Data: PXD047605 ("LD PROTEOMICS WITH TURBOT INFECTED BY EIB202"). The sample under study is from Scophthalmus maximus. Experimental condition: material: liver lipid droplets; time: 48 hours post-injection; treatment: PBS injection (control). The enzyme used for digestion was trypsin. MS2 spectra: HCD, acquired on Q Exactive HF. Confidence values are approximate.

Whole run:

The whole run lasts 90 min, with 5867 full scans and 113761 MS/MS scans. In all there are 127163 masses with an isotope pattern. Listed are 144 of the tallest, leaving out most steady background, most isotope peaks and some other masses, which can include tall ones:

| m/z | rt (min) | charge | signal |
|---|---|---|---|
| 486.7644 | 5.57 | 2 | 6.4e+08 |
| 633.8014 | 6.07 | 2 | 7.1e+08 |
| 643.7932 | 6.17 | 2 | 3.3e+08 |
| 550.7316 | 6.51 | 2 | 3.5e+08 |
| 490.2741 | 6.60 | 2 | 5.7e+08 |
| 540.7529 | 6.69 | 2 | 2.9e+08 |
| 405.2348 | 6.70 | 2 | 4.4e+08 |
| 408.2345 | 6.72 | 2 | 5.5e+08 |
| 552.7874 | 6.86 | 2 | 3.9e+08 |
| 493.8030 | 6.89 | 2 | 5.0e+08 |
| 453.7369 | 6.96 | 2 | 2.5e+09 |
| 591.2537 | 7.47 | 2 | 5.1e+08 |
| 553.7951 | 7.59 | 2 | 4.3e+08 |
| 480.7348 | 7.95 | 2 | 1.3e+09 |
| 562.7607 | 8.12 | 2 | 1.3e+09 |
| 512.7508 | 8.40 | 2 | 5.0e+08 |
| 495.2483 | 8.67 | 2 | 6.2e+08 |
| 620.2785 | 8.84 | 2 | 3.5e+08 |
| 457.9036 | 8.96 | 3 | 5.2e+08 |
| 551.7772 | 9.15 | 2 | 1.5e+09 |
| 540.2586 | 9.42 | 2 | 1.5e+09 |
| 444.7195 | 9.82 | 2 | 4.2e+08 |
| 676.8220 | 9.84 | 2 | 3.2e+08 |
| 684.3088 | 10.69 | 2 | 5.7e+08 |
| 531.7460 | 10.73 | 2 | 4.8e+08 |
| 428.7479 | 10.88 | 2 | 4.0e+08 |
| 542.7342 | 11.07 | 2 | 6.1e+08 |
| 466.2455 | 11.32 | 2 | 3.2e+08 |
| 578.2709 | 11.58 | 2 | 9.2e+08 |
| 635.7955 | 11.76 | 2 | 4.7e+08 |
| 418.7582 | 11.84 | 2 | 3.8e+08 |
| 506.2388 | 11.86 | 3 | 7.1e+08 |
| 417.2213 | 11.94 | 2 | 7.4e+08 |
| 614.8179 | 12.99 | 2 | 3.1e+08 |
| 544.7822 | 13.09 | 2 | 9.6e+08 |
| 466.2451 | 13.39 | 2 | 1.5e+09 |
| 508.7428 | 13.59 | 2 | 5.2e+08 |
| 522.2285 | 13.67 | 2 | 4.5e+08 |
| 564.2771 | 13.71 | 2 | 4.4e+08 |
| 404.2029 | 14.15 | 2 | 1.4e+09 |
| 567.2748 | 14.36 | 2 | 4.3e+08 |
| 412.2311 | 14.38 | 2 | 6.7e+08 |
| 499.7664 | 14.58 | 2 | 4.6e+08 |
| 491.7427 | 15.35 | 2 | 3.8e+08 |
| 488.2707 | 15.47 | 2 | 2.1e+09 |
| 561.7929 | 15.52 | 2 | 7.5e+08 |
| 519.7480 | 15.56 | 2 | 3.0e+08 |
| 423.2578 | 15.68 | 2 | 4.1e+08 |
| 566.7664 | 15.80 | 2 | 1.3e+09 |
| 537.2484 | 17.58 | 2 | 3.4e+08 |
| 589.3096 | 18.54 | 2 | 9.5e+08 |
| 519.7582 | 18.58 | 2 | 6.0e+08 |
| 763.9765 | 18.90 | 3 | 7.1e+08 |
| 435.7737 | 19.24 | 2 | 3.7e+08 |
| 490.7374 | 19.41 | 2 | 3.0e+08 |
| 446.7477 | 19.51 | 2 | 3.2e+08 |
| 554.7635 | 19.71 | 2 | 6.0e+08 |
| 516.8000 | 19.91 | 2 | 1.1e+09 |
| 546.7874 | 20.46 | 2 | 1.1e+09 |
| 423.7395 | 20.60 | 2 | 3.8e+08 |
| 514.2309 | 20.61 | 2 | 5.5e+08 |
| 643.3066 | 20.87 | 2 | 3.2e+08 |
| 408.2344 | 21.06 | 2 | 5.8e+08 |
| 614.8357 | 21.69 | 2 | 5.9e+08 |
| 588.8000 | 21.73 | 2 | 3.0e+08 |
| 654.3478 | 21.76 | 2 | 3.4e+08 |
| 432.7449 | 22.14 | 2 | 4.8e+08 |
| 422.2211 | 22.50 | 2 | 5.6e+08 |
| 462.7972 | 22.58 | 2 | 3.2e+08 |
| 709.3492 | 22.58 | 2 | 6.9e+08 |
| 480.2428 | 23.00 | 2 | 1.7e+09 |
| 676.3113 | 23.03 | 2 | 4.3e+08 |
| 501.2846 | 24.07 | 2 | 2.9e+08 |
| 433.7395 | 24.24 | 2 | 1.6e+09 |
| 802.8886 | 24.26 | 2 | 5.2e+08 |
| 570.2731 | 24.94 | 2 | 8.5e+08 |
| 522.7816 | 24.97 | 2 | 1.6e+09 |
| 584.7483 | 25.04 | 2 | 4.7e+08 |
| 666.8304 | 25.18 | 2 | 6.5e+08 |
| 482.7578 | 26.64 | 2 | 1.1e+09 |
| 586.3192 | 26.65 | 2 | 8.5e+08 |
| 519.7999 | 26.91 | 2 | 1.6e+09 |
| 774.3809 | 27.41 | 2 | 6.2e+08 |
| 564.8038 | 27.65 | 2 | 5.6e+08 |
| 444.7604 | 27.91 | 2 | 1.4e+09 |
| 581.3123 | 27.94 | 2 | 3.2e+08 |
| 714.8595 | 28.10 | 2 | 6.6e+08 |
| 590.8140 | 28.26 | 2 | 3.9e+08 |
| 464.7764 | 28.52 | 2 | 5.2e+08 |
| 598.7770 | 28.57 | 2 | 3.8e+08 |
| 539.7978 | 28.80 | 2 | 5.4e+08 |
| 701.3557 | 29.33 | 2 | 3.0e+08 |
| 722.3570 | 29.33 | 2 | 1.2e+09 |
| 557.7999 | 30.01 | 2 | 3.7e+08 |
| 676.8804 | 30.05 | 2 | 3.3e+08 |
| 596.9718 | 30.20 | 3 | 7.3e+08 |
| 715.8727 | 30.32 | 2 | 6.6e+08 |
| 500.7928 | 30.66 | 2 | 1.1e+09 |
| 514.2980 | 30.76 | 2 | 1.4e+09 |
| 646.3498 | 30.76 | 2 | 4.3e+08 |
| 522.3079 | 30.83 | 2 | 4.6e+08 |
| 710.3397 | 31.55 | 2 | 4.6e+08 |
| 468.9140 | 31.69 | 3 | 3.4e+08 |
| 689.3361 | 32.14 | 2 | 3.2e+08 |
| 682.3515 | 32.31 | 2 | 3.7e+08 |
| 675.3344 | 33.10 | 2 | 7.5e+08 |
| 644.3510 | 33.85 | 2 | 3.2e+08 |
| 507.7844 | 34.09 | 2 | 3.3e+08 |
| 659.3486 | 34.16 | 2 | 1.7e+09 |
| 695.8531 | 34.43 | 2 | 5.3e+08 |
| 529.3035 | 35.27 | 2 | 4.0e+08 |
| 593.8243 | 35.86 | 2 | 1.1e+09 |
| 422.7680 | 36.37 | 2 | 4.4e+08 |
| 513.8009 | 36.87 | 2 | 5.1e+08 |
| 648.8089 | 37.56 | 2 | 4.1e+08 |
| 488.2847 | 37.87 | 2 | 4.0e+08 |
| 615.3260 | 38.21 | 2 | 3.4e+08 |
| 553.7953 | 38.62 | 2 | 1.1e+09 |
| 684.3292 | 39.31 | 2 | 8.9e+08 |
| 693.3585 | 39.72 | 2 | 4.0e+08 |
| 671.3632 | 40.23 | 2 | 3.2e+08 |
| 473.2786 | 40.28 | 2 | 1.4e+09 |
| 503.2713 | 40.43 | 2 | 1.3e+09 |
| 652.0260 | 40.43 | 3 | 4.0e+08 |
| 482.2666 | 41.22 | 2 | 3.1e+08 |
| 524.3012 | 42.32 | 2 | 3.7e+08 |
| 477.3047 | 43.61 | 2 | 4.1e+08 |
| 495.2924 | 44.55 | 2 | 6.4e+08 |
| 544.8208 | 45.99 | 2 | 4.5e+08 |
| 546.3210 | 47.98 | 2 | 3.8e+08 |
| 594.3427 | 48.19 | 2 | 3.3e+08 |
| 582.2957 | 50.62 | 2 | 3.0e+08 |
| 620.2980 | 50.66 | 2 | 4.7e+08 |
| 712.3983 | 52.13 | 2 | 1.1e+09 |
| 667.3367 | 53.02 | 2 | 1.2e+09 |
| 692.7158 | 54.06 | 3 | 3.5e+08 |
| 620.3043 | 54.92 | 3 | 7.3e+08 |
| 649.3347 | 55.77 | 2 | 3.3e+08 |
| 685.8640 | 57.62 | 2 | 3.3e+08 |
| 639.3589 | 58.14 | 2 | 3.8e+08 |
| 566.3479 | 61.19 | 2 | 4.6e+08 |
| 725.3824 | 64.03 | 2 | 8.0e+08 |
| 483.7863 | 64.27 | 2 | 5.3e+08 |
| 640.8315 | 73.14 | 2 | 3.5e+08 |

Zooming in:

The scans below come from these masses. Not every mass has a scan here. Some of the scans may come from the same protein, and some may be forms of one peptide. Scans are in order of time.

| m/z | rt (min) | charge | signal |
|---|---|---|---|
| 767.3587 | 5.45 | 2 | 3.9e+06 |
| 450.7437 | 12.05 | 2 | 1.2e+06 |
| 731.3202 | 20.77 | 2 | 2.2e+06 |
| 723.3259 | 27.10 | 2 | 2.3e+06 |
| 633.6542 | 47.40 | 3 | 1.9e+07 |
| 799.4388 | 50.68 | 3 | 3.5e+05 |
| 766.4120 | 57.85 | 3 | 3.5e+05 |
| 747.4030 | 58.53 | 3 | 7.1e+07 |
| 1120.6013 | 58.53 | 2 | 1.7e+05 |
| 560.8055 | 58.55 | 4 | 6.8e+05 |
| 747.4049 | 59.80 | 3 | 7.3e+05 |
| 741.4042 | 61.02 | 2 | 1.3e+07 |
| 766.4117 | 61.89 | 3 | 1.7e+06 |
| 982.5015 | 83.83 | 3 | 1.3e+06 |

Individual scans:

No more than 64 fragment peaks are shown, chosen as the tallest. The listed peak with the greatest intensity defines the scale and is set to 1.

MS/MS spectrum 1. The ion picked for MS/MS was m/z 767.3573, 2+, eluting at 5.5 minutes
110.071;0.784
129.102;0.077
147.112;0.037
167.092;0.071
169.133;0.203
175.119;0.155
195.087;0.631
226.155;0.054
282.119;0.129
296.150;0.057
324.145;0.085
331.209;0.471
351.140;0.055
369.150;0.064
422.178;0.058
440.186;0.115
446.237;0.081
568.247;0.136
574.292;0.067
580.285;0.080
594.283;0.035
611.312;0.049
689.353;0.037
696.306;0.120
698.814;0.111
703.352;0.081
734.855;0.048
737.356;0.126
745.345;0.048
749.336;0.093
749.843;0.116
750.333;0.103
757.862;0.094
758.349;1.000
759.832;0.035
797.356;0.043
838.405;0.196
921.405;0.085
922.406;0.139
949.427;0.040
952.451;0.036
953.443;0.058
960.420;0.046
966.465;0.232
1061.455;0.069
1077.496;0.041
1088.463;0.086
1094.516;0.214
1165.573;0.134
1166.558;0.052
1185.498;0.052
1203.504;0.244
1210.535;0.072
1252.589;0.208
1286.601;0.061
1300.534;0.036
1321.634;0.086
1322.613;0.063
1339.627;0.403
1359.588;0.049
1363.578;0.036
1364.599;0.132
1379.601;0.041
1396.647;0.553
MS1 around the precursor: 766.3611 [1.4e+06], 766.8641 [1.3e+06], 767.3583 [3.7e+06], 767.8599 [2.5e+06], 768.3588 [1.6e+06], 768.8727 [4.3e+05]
Peak assignments: 110.071 [imm(H)], 167.092 [a2], 175.119 [y1], 195.087 [b2], 282.119 [b3], 331.209 [y3], 351.140 [b4-H2O], 369.150 [b4], 422.178 [b5-H2O], 440.186 [b5], 446.237 [y4], 568.247 [b6], 574.292 [y5], 696.306 [b7], 737.356 [y6], 758.349 [precursor-H2O(2+)], 797.356 [b8], 838.405 [y7], 949.427 [y8-NH3], 960.420 [b9], 966.465 [y8], 1077.496 [y9-NH3], 1088.463 [b10], 1094.516 [y9], 1165.573 [y10], 1185.498 [b11-H2O], 1203.504 [b11], 1252.589 [y11], 1322.613 [y12-NH3], 1339.627 [y12], 1359.588 [b13], 1379.601 [y13-NH3], 1396.647 [y13]
Proposed peptides: {"HGSSAQQTYQDGVR": 0.99}
Protein: Uncharacterized protein (F2P81_010614, A0A6A4T140)

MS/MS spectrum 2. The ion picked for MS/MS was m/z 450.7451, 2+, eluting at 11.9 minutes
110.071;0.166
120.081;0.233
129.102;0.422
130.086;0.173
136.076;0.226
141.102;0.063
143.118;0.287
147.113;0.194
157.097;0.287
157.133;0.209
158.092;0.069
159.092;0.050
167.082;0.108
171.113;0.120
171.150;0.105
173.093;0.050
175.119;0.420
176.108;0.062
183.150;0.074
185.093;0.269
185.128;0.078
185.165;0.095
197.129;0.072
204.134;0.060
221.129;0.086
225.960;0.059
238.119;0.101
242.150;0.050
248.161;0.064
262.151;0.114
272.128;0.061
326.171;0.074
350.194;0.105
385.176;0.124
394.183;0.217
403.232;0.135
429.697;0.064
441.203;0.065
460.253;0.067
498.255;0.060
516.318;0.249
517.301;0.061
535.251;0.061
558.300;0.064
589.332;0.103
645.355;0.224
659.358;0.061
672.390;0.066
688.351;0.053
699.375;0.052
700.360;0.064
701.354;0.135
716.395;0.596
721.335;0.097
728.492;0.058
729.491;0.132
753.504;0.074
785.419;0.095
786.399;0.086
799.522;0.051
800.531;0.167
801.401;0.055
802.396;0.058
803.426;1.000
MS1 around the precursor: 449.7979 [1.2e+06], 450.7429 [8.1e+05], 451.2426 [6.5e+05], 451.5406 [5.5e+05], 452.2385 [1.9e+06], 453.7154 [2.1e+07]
Peak assignments: 157.097 [a2], 158.092 [y1-NH3], 167.082 [b2-H2O], 175.119 [y1], 185.093 [b2], 238.119 [b3-H2O], 350.194 [y6-NH3(2+)], 385.176 [b4], 403.232 [y3], 498.255 [b5], 516.318 [y4], 645.355 [y5], 699.375 [y6-NH3], 716.395 [y6], 785.419 [y7-H2O], 786.399 [y7-NH3], 803.426 [y7]
Proposed peptides: {"PSAEIIDR": 0.99}
Protein: Uncharacterized protein (F2P81_010614, A0A6A4T140)

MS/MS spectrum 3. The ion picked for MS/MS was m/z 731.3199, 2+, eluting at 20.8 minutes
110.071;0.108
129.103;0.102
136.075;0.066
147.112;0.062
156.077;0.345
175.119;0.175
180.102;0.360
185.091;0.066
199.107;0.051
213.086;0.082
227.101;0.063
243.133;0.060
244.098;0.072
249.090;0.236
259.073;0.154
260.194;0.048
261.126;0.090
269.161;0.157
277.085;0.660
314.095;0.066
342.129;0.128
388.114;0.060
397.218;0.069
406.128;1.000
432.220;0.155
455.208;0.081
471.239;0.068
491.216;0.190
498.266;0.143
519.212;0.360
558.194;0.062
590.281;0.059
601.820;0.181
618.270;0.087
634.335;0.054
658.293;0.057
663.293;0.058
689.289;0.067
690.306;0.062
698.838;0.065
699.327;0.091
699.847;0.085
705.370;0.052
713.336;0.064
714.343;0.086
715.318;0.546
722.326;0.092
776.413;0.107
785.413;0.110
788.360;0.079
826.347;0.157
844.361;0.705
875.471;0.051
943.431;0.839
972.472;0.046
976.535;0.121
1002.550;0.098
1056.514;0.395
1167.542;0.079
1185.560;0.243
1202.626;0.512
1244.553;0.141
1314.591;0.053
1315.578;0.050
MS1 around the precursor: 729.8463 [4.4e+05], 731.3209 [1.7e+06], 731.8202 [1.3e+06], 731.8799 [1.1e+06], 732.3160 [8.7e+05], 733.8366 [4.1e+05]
Peak assignments: 110.071 [imm(H)], 156.077 [y1], 213.086 [b2-CH4SO], 243.133 [int EI], 249.090 [a2], 259.073 [b2-H2O], 269.161 [y2], 277.085 [b2], 342.129 [b3-CH4SO], 388.114 [b3-H2O], 397.218 [y4], 406.128 [b3], 491.216 [a4], 498.266 [y5], 519.212 [b4], 658.293 [y6], 715.318 [y7], 826.347 [y8-H2O], 844.361 [y8], 943.431 [y9], 1056.514 [y10], 1167.542 [y11-H2O], 1185.560 [y11], 1314.591 [y12]
Proposed peptides: {"M(+15.99)EEIVEGC(+57.02)TGALH": 0.99}
Protein: Uncharacterized protein (F2P81_010614, A0A6A4T140)

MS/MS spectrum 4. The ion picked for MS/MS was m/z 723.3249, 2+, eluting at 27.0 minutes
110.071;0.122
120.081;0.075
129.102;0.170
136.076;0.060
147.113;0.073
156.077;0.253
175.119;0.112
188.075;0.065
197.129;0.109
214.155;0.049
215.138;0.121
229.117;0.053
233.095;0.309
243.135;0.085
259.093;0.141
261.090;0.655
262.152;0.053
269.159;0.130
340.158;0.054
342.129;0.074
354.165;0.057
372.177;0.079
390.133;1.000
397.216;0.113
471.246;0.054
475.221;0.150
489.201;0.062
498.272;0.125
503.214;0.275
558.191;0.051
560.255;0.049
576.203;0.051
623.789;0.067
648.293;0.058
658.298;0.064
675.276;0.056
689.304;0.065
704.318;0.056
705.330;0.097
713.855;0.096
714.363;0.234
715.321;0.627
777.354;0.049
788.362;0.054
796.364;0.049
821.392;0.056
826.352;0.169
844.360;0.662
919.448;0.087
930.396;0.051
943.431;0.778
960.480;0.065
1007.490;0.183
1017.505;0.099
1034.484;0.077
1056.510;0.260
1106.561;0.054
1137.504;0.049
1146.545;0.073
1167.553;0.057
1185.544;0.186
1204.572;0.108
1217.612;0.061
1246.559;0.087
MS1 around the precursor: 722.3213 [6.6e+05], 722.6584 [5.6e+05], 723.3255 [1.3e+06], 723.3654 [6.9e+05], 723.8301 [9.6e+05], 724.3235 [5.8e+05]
Against scan 3, the neutral mass is about 15.99 Da lighter. Shared peaks include that scan's y4, y5, y6, y7, y8, y9, y10 and y11. Shifted by that mass: scan 3's b2 to 261.090, b3 to 390.133, b4 to 503.214.
Peak assignments: 110.071 [imm(H)], 156.077 [y1], 215.138 [int EI-CO], 229.117 [int VE], 233.095 [a2], 243.135 [int EI], 259.093 [int EE], 261.090 [b2], 269.159 [y2], 354.165 [int EEI-H2O], 372.177 [int EEI], 390.133 [b3], 397.216 [y4], 471.246 [int EEIV], 475.221 [a4], 498.272 [y5], 503.214 [b4], 658.298 [y6], 715.321 [y7], 788.362 [b7], 826.352 [y8-H2O], 844.360 [y8], 943.431 [y9], 1056.510 [y10], 1167.553 [y11-H2O], 1185.544 [y11]
Proposed peptides: {"MEEIVEGC(+57.02)TGALH": 0.99}
Protein: Uncharacterized protein (F2P81_010614, A0A6A4T140)

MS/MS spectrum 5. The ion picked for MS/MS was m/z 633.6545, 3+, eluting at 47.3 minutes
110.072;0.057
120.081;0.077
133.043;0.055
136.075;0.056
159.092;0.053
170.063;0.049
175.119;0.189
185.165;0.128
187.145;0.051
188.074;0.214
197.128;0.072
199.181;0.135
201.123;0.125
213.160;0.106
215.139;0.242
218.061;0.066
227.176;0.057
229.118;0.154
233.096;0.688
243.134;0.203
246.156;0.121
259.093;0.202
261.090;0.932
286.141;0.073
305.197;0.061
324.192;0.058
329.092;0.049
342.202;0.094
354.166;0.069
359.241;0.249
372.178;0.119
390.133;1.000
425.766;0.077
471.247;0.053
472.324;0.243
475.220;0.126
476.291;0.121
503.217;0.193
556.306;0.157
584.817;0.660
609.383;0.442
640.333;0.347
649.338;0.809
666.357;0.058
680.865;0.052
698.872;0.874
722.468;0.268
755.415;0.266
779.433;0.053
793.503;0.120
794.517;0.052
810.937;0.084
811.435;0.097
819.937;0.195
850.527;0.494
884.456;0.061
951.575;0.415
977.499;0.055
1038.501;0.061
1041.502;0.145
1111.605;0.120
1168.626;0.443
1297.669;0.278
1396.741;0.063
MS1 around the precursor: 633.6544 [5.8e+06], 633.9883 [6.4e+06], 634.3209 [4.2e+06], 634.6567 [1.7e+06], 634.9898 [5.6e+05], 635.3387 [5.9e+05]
Against scan 4, this peptide measures about 453.31 Da heavier. Recurring here: that scan's b2, b3 and b4. Moved by the same mass: that scan's y1 to 609.383 (y5 here), y2 to 722.468 (y6 here), y4 to 850.527 (y8 here), y5 to 951.575 (y9 here), y6 to 1111.605 (y10 here).
Peak assignments: 110.072 [imm(H)], 133.043 [imm(C(cam))], 175.119 [y1], 185.165 [int IV-CO], 199.181 [int IL-CO], 201.123 [int VE-CO], 213.160 [int IV], 215.139 [int EI-CO], 218.061 [int GC(+57.02)], 227.176 [int IL], 229.118 [int VE], 233.096 [a2], 243.134 [int EI], 246.156 [y2], 259.093 [int EE], 261.090 [b2], 286.141 [int VEG], 305.197 [y5(2+)], 324.192 [int EIV-H2O], 342.202 [int EIV], 354.166 [int EEI-H2O], 359.241 [y3], 372.178 [int EEI], 390.133 [b3], 425.766 [y8(2+)], 471.247 [int EEIV], 472.324 [y4], 475.220 [a4], 476.291 [y9(2+)], 503.217 [b4], 556.306 [y10(2+)], 584.817 [y11(2+)], 609.383 [y5], 640.333 [y12-H2O(2+)], 649.338 [y12(2+)], 698.872 [y13(2+)], 722.468 [y6], 755.415 [y14(2+)], 793.503 [y7], 810.937 [y15-H2O(2+)], 811.435 [y15-H2O(2+) M+1], 819.937 [y15(2+)], 850.527 [y8], 884.456 [y16(2+)], 951.575 [y9], 1111.605 [y10], 1168.626 [y11], 1297.669 [y12], 1396.741 [y13]
Proposed peptides: {"MEEIVEGC(+57.02)TGALHILAR": 0.99}
Protein: Uncharacterized protein (F2P81_010614, A0A6A4T140)

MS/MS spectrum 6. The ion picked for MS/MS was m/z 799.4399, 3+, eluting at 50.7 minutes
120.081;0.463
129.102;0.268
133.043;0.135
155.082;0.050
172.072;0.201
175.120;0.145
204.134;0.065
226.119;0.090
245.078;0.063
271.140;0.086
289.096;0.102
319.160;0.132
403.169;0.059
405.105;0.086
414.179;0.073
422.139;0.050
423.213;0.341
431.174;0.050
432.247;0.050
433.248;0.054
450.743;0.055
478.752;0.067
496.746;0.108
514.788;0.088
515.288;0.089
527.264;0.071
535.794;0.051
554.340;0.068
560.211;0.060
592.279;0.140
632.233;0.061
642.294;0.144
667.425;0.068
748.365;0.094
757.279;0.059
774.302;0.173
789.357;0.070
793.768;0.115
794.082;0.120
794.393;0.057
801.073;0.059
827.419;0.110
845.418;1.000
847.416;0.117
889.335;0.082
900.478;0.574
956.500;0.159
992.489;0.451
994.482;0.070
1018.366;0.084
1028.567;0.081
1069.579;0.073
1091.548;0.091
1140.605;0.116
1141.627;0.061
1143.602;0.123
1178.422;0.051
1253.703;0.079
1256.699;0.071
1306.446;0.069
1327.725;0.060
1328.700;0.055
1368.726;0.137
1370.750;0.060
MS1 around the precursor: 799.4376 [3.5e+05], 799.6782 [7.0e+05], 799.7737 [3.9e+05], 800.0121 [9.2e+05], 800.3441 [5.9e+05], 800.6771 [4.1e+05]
Peak assignments: 120.081 [b2-NH3(2+)], 133.043 [imm(C(cam))], 175.120 [y1], 450.743 [y8(2+)], 478.752 [b9(2+)], 514.788 [y9(2+)], 515.288 [y9(2+) M+1], 554.340 [b6], 667.425 [b7], 793.768 [precursor-NH3(3+)], 900.478 [y8], 956.500 [b9], 1028.567 [y9], 1069.579 [b10], 1140.605 [b11], 1143.602 [y10], 1253.703 [b12], 1256.699 [y11], 1327.725 [y12], 1368.726 [b13]
Proposed peptides: {"RVAAGVLC(+57.02)ELALDKPSAEIIDR": 0.90}
Protein: Uncharacterized protein (F2P81_010614, A0A6A4T140)

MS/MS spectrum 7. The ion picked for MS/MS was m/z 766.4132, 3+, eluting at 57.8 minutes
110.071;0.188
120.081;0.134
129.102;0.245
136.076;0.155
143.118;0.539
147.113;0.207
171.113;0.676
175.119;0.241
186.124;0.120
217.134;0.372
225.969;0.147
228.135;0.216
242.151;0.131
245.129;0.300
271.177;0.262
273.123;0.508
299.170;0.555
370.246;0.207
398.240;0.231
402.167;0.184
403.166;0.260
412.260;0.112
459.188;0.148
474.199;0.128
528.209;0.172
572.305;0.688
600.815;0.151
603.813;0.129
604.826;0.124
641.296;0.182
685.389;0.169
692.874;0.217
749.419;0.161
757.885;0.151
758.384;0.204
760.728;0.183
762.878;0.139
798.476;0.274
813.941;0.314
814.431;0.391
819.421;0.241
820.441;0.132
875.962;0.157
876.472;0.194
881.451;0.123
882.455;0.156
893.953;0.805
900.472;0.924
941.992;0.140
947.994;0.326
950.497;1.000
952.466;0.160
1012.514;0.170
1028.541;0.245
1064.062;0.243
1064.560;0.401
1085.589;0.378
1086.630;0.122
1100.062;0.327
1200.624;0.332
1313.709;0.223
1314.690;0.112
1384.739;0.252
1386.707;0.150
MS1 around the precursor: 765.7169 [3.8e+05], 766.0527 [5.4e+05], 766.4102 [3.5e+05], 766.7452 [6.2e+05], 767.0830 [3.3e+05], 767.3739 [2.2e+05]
Peak assignments: 143.118 [a2], 171.113 [b2], 175.119 [y1], 228.135 [int AGV], 242.151 [b3], 271.177 [a4], 273.123 [y2-NH3], 299.170 [b4], 370.246 [a5], 398.240 [b5], 403.166 [int LC(+57.02)E], 474.199 [int C(+57.02)ELA], 600.815 [y10(2+)], 692.874 [y12(2+)], 749.419 [y13(2+)], 760.728 [precursor-NH3(3+)], 813.941 [y14(2+)], 893.953 [y15(2+)], 900.472 [y8], 941.992 [y16-NH3(2+)], 947.994 [b18(2+)], 950.497 [y16(2+)], 1028.541 [y18(2+)], 1064.062 [y19(2+)], 1064.560 [y19(2+) M+1], 1085.589 [y9], 1200.624 [y10], 1313.709 [y11], 1384.739 [y12]
Proposed peptides: {"VAAGVLC(+57.02)ELALDK(+57.02)PSAEIIDR": 0.85}
Protein: Uncharacterized protein (F2P81_010614, A0A6A4T140)

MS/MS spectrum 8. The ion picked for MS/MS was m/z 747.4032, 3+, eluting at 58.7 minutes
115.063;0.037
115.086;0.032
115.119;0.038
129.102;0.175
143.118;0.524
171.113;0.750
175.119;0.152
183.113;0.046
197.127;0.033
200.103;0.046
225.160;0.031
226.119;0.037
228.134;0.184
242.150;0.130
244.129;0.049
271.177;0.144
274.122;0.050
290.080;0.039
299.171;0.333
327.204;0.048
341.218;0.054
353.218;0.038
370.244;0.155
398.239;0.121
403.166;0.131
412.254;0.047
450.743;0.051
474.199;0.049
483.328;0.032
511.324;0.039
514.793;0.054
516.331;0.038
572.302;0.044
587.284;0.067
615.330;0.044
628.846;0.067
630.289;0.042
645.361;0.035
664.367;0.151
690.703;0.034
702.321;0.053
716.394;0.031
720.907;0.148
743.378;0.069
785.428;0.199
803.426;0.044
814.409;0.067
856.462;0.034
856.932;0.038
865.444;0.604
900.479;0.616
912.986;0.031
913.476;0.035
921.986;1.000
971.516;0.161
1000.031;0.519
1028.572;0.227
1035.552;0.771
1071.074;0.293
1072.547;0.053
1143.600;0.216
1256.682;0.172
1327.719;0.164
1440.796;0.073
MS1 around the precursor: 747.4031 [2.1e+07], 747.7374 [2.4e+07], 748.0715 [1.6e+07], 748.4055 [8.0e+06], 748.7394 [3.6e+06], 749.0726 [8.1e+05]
Compared with scan 7, the neutral mass is about 57.03 Da lighter. Shared peaks include that scan's b2, b3, b4, b5, y1 and y8. Moved by the same mass, divided by the ion's charge: that scan's y9 to 1028.572, y10 to 1143.600, y10(2+) to 572.302, y11 to 1256.682, y12 to 1327.719.
Peak assignments: 143.118 [a2], 171.113 [b2], 175.119 [y1], 200.103 [int AAG], 228.134 [int AGV], 242.150 [b3], 244.129 [int DK], 271.177 [a4], 274.122 [int LC(+57.02)], 290.080 [int C(+57.02)E], 299.171 [b4], 341.218 [int AGVL], 370.244 [a5], 398.239 [b5], 403.166 [int LC(+57.02)E], 450.743 [y8(2+)], 474.199 [int C(+57.02)ELA], 483.328 [a6], 511.324 [b6], 514.793 [y9(2+)], 572.302 [y10(2+)], 628.846 [y11(2+)], 645.361 [y5], 664.367 [y12(2+)], 690.703 [y19(3+)], 716.394 [y6], 720.907 [y13(2+)], 785.428 [y14(2+)], 803.426 [y7], 856.932 [y15-NH3(2+)], 865.444 [y15(2+)], 900.479 [y8], 912.986 [y16-H2O(2+)], 913.476 [b9], 921.986 [y16(2+)], 971.516 [y17(2+)], 1000.031 [y18(2+)], 1028.572 [y9], 1035.552 [y19(2+)], 1071.074 [y20(2+)], 1143.600 [y10], 1256.682 [y11], 1327.719 [y12], 1440.796 [y13]
Proposed peptides: {"VAAGVLC(+57.02)ELALDKPSAEIIDR": 0.99}
Protein: Uncharacterized protein (F2P81_010614, A0A6A4T140)

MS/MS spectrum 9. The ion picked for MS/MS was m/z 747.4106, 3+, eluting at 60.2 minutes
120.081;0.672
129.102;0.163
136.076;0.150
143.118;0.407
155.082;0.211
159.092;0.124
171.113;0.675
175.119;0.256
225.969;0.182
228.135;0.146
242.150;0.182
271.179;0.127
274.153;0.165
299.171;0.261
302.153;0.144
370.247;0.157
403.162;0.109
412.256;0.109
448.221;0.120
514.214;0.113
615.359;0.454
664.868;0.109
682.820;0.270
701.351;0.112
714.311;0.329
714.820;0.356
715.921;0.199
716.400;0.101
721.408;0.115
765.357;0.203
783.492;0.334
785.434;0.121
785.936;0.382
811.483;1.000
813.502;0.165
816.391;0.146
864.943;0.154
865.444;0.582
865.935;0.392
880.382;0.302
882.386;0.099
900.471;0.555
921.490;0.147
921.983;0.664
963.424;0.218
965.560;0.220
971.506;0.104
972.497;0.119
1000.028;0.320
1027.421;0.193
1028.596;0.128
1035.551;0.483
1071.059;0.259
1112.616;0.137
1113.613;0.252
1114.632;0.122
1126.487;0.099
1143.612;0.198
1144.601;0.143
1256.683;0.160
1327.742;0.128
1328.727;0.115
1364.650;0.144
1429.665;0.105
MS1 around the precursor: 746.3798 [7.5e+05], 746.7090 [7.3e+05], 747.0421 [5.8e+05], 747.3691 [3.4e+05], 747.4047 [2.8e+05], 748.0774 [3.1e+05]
The same precursor as scan 8, but 2 min later. Shared peaks include that scan's y12, y14(2+), y15(2+), y16(2+), y17(2+), y18(2+), y19(2+) and y20(2+).
Peak assignments: 143.118 [a2], 171.113 [b2], 175.119 [y1], 228.135 [int AGV], 242.150 [b3], 299.171 [b4], 403.162 [int LC(+57.02)E], 716.400 [y6], 785.434 [y14(2+)], 865.444 [y15(2+)], 900.471 [y8], 921.983 [y16(2+)], 971.506 [y17(2+)], 1000.028 [y18(2+)], 1035.551 [y19(2+)], 1071.059 [y20(2+)], 1143.612 [y10], 1256.683 [y11], 1327.742 [y12]
Proposed peptides: {"VAAGVLC(+57.02)ELALDKPSAEIIDR": 0.90}
Protein: Uncharacterized protein (F2P81_010614, A0A6A4T140)

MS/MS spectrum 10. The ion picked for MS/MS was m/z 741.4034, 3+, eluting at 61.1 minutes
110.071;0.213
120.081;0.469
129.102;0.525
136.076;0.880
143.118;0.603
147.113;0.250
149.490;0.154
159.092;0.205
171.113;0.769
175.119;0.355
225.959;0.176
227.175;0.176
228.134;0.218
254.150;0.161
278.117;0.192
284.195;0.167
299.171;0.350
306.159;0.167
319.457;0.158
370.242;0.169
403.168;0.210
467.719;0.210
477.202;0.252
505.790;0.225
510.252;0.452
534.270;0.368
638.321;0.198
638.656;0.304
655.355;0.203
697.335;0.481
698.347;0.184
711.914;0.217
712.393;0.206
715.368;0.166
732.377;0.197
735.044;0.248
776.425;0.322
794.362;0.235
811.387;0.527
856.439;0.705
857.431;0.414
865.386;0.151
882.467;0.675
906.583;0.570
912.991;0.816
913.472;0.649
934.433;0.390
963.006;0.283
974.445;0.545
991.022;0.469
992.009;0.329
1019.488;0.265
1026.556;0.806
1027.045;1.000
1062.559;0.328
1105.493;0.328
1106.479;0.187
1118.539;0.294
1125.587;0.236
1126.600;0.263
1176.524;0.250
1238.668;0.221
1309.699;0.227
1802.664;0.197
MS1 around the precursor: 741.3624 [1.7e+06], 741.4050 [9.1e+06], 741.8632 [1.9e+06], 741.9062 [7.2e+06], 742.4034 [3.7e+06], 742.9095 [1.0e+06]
Peak assignments: 143.118 [a2], 171.113 [b2], 175.119 [y1], 228.134 [int AGV], 299.171 [b4], 505.790 [y9(2+)], 655.355 [y12(2+)], 711.914 [y13(2+)], 776.425 [y14(2+)], 856.439 [y15(2+)], 882.467 [y8], 912.991 [y16(2+)], 913.472 [b9], 991.022 [y18(2+)], 1026.556 [y19(2+)], 1125.587 [y10], 1126.600 [y10 M+1], 1238.668 [y11], 1309.699 [y12]
Proposed peptides: {"VAAGVLC(+57.02)ELALDKPS(-18.01)AEIIDR": 0.35, "VAAGVLC(+57.02)ELALDKPSAEIID(-18.01)R": 0.35, "VAAGVLC(+57.02)ELALDKPSAE(-18.01)IIDR": 0.15}
Protein: Uncharacterized protein (F2P81_010614, A0A6A4T140)

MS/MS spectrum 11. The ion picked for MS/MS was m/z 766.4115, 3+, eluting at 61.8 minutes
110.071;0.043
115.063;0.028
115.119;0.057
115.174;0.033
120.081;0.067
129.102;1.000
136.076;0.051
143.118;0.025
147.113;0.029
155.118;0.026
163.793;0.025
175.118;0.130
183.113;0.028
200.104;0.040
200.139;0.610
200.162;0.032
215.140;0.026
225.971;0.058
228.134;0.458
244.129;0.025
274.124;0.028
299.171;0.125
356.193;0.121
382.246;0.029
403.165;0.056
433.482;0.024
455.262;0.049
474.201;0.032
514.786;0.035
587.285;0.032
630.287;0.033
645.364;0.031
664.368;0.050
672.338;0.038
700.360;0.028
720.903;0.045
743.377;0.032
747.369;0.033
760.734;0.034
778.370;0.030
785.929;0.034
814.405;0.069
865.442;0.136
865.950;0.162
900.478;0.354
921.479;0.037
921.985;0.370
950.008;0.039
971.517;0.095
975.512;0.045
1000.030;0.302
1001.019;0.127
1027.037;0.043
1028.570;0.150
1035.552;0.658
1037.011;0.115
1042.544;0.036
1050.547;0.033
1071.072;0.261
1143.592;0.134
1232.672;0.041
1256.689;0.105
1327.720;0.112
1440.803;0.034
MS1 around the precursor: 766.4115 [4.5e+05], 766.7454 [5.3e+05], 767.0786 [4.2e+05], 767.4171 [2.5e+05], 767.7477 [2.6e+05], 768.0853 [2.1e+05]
Compared with scan 9, this peptide measures about 57.00 Da heavier. Recurring here: scan 9's y11, y12, y15(2+), y16(2+), y17(2+), y18(2+), y19(2+) and y20(2+).
Peak assignments: 129.102 [a1], 175.118 [y1], 200.104 [int AAG], 200.139 [a2], 228.134 [b2], 244.129 [int DK], 274.124 [int LC(+57.02)], 299.171 [b3], 356.193 [b4], 403.165 [int LC(+57.02)E], 455.262 [b5], 474.201 [int C(+57.02)ELA], 514.786 [y9(2+)], 645.364 [y5], 664.368 [y12(2+)], 720.903 [y13(2+)], 760.734 [precursor-NH3(3+)], 865.442 [y15(2+)], 865.950 [y15(2+) M+1], 900.478 [y8], 921.985 [y16(2+)], 971.517 [y17(2+)], 1000.030 [y18(2+)], 1027.037 [y19-NH3(2+)], 1028.570 [y9], 1035.552 [y19(2+)], 1071.072 [y20(2+)], 1143.592 [y10], 1256.689 [y11], 1327.720 [y12], 1440.803 [y13]
Proposed peptides: {"(+57.02)-VAAGVLC(+57.02)ELALDKPSAEIIDR": 0.80}
Protein: Uncharacterized protein (F2P81_010614, A0A6A4T140), if the peptide is right

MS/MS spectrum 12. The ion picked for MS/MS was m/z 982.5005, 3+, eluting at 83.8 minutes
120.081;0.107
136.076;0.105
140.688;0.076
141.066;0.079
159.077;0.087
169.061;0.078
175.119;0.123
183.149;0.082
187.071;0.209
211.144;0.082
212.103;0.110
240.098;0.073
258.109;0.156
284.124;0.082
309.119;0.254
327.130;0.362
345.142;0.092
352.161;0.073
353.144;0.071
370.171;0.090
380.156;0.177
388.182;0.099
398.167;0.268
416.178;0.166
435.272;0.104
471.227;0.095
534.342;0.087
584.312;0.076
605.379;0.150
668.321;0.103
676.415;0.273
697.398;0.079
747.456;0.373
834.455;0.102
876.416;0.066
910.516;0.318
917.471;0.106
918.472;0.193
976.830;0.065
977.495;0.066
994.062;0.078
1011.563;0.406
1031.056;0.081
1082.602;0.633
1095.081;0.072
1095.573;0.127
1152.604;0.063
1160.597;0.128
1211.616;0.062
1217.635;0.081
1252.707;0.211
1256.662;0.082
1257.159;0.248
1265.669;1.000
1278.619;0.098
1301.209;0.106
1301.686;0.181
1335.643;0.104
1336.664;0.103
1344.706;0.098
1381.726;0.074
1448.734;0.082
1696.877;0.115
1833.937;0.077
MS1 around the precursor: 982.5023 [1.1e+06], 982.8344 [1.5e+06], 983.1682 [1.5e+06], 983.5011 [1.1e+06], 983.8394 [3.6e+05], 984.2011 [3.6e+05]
Peak assignments: 120.081 [imm(F)], 136.076 [imm(Y)], 159.077 [a2], 169.061 [b2-H2O], 175.119 [y1], 183.149 [int PL-CO], 187.071 [b2], 211.144 [int PL], 240.098 [b3-H2O], 258.109 [b3], 327.130 [b4-H2O], 345.142 [b4], 388.182 [a5], 398.167 [b5-H2O], 416.178 [b5], 435.272 [y3], 471.227 [int PLME], 534.342 [y4], 584.312 [int PLMEL], 605.379 [y5], 676.415 [y6], 697.398 [int PLMELL], 747.456 [y7], 910.516 [y8], 917.471 [y17(2+)], 976.830 [precursor-NH3(3+)], 1011.563 [y9], 1082.602 [y10], 1095.081 [y20(2+)], 1160.597 [y21(2+)], 1252.707 [y12], 1256.662 [y23-H2O(2+)], 1257.159 [y23-NH3(2+)], 1265.669 [y23(2+)], 1336.664 [b13], 1344.706 [y25(2+)], 1696.877 [y16], 1833.937 [y17]
Proposed peptides: {"EGASAPLMELLHSNNEGIATYAAAVLFR": 0.99}
Protein: Uncharacterized protein (F2P81_010614, A0A6A4T140)

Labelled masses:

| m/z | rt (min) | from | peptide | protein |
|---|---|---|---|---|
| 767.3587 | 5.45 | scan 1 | HGSSAQQTYQDGVR | Uncharacterized protein (A0A6A4T140) |
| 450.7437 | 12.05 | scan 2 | PSAEIIDR | Uncharacterized protein (A0A6A4T140) |
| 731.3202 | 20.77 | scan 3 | M(+15.99)EEIVEGC(+57.02)TGALH | Uncharacterized protein (A0A6A4T140) |
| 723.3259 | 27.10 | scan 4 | MEEIVEGC(+57.02)TGALH | Uncharacterized protein (A0A6A4T140) |
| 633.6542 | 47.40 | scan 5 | MEEIVEGC(+57.02)TGALHILAR | Uncharacterized protein (A0A6A4T140) |
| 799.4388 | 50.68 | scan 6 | RVAAGVLC(+57.02)ELALDKPSAEIIDR | Uncharacterized protein (A0A6A4T140) |
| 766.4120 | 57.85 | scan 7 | VAAGVLC(+57.02)ELALDK(+57.02)PSAEIIDR | Uncharacterized protein (A0A6A4T140) |
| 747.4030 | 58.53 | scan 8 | VAAGVLC(+57.02)ELALDKPSAEIIDR | Uncharacterized protein (A0A6A4T140) |
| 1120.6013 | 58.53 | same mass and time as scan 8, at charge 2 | VAAGVLC(+57.02)ELALDKPSAEIIDR | Uncharacterized protein (A0A6A4T140) |
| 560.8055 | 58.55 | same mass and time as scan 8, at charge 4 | VAAGVLC(+57.02)ELALDKPSAEIIDR | Uncharacterized protein (A0A6A4T140) |
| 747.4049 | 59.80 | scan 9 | VAAGVLC(+57.02)ELALDKPSAEIIDR | Uncharacterized protein (A0A6A4T140) |
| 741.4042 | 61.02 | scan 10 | VAAGVLC(+57.02)ELALDKPS(-18.01)AEIIDR (site uncertain) | Uncharacterized protein (A0A6A4T140) |
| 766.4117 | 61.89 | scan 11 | (+57.02)-VAAGVLC(+57.02)ELALDKPSAEIIDR (uncertain) | Uncharacterized protein (A0A6A4T140), if the peptide is right |
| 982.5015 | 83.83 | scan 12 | EGASAPLMELLHSNNEGIATYAAAVLFR | Uncharacterized protein (A0A6A4T140) |

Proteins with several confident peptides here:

- Scans 1, 2, 3, 4, 5, 6, 7, 8, 9, 10 and 12: 7 peptides of Uncharacterized protein (F2P81_010614, A0A6A4T140). These scans cover residues 528-558 and 588-637 of its 708 residues. Scan 11 may belong here too.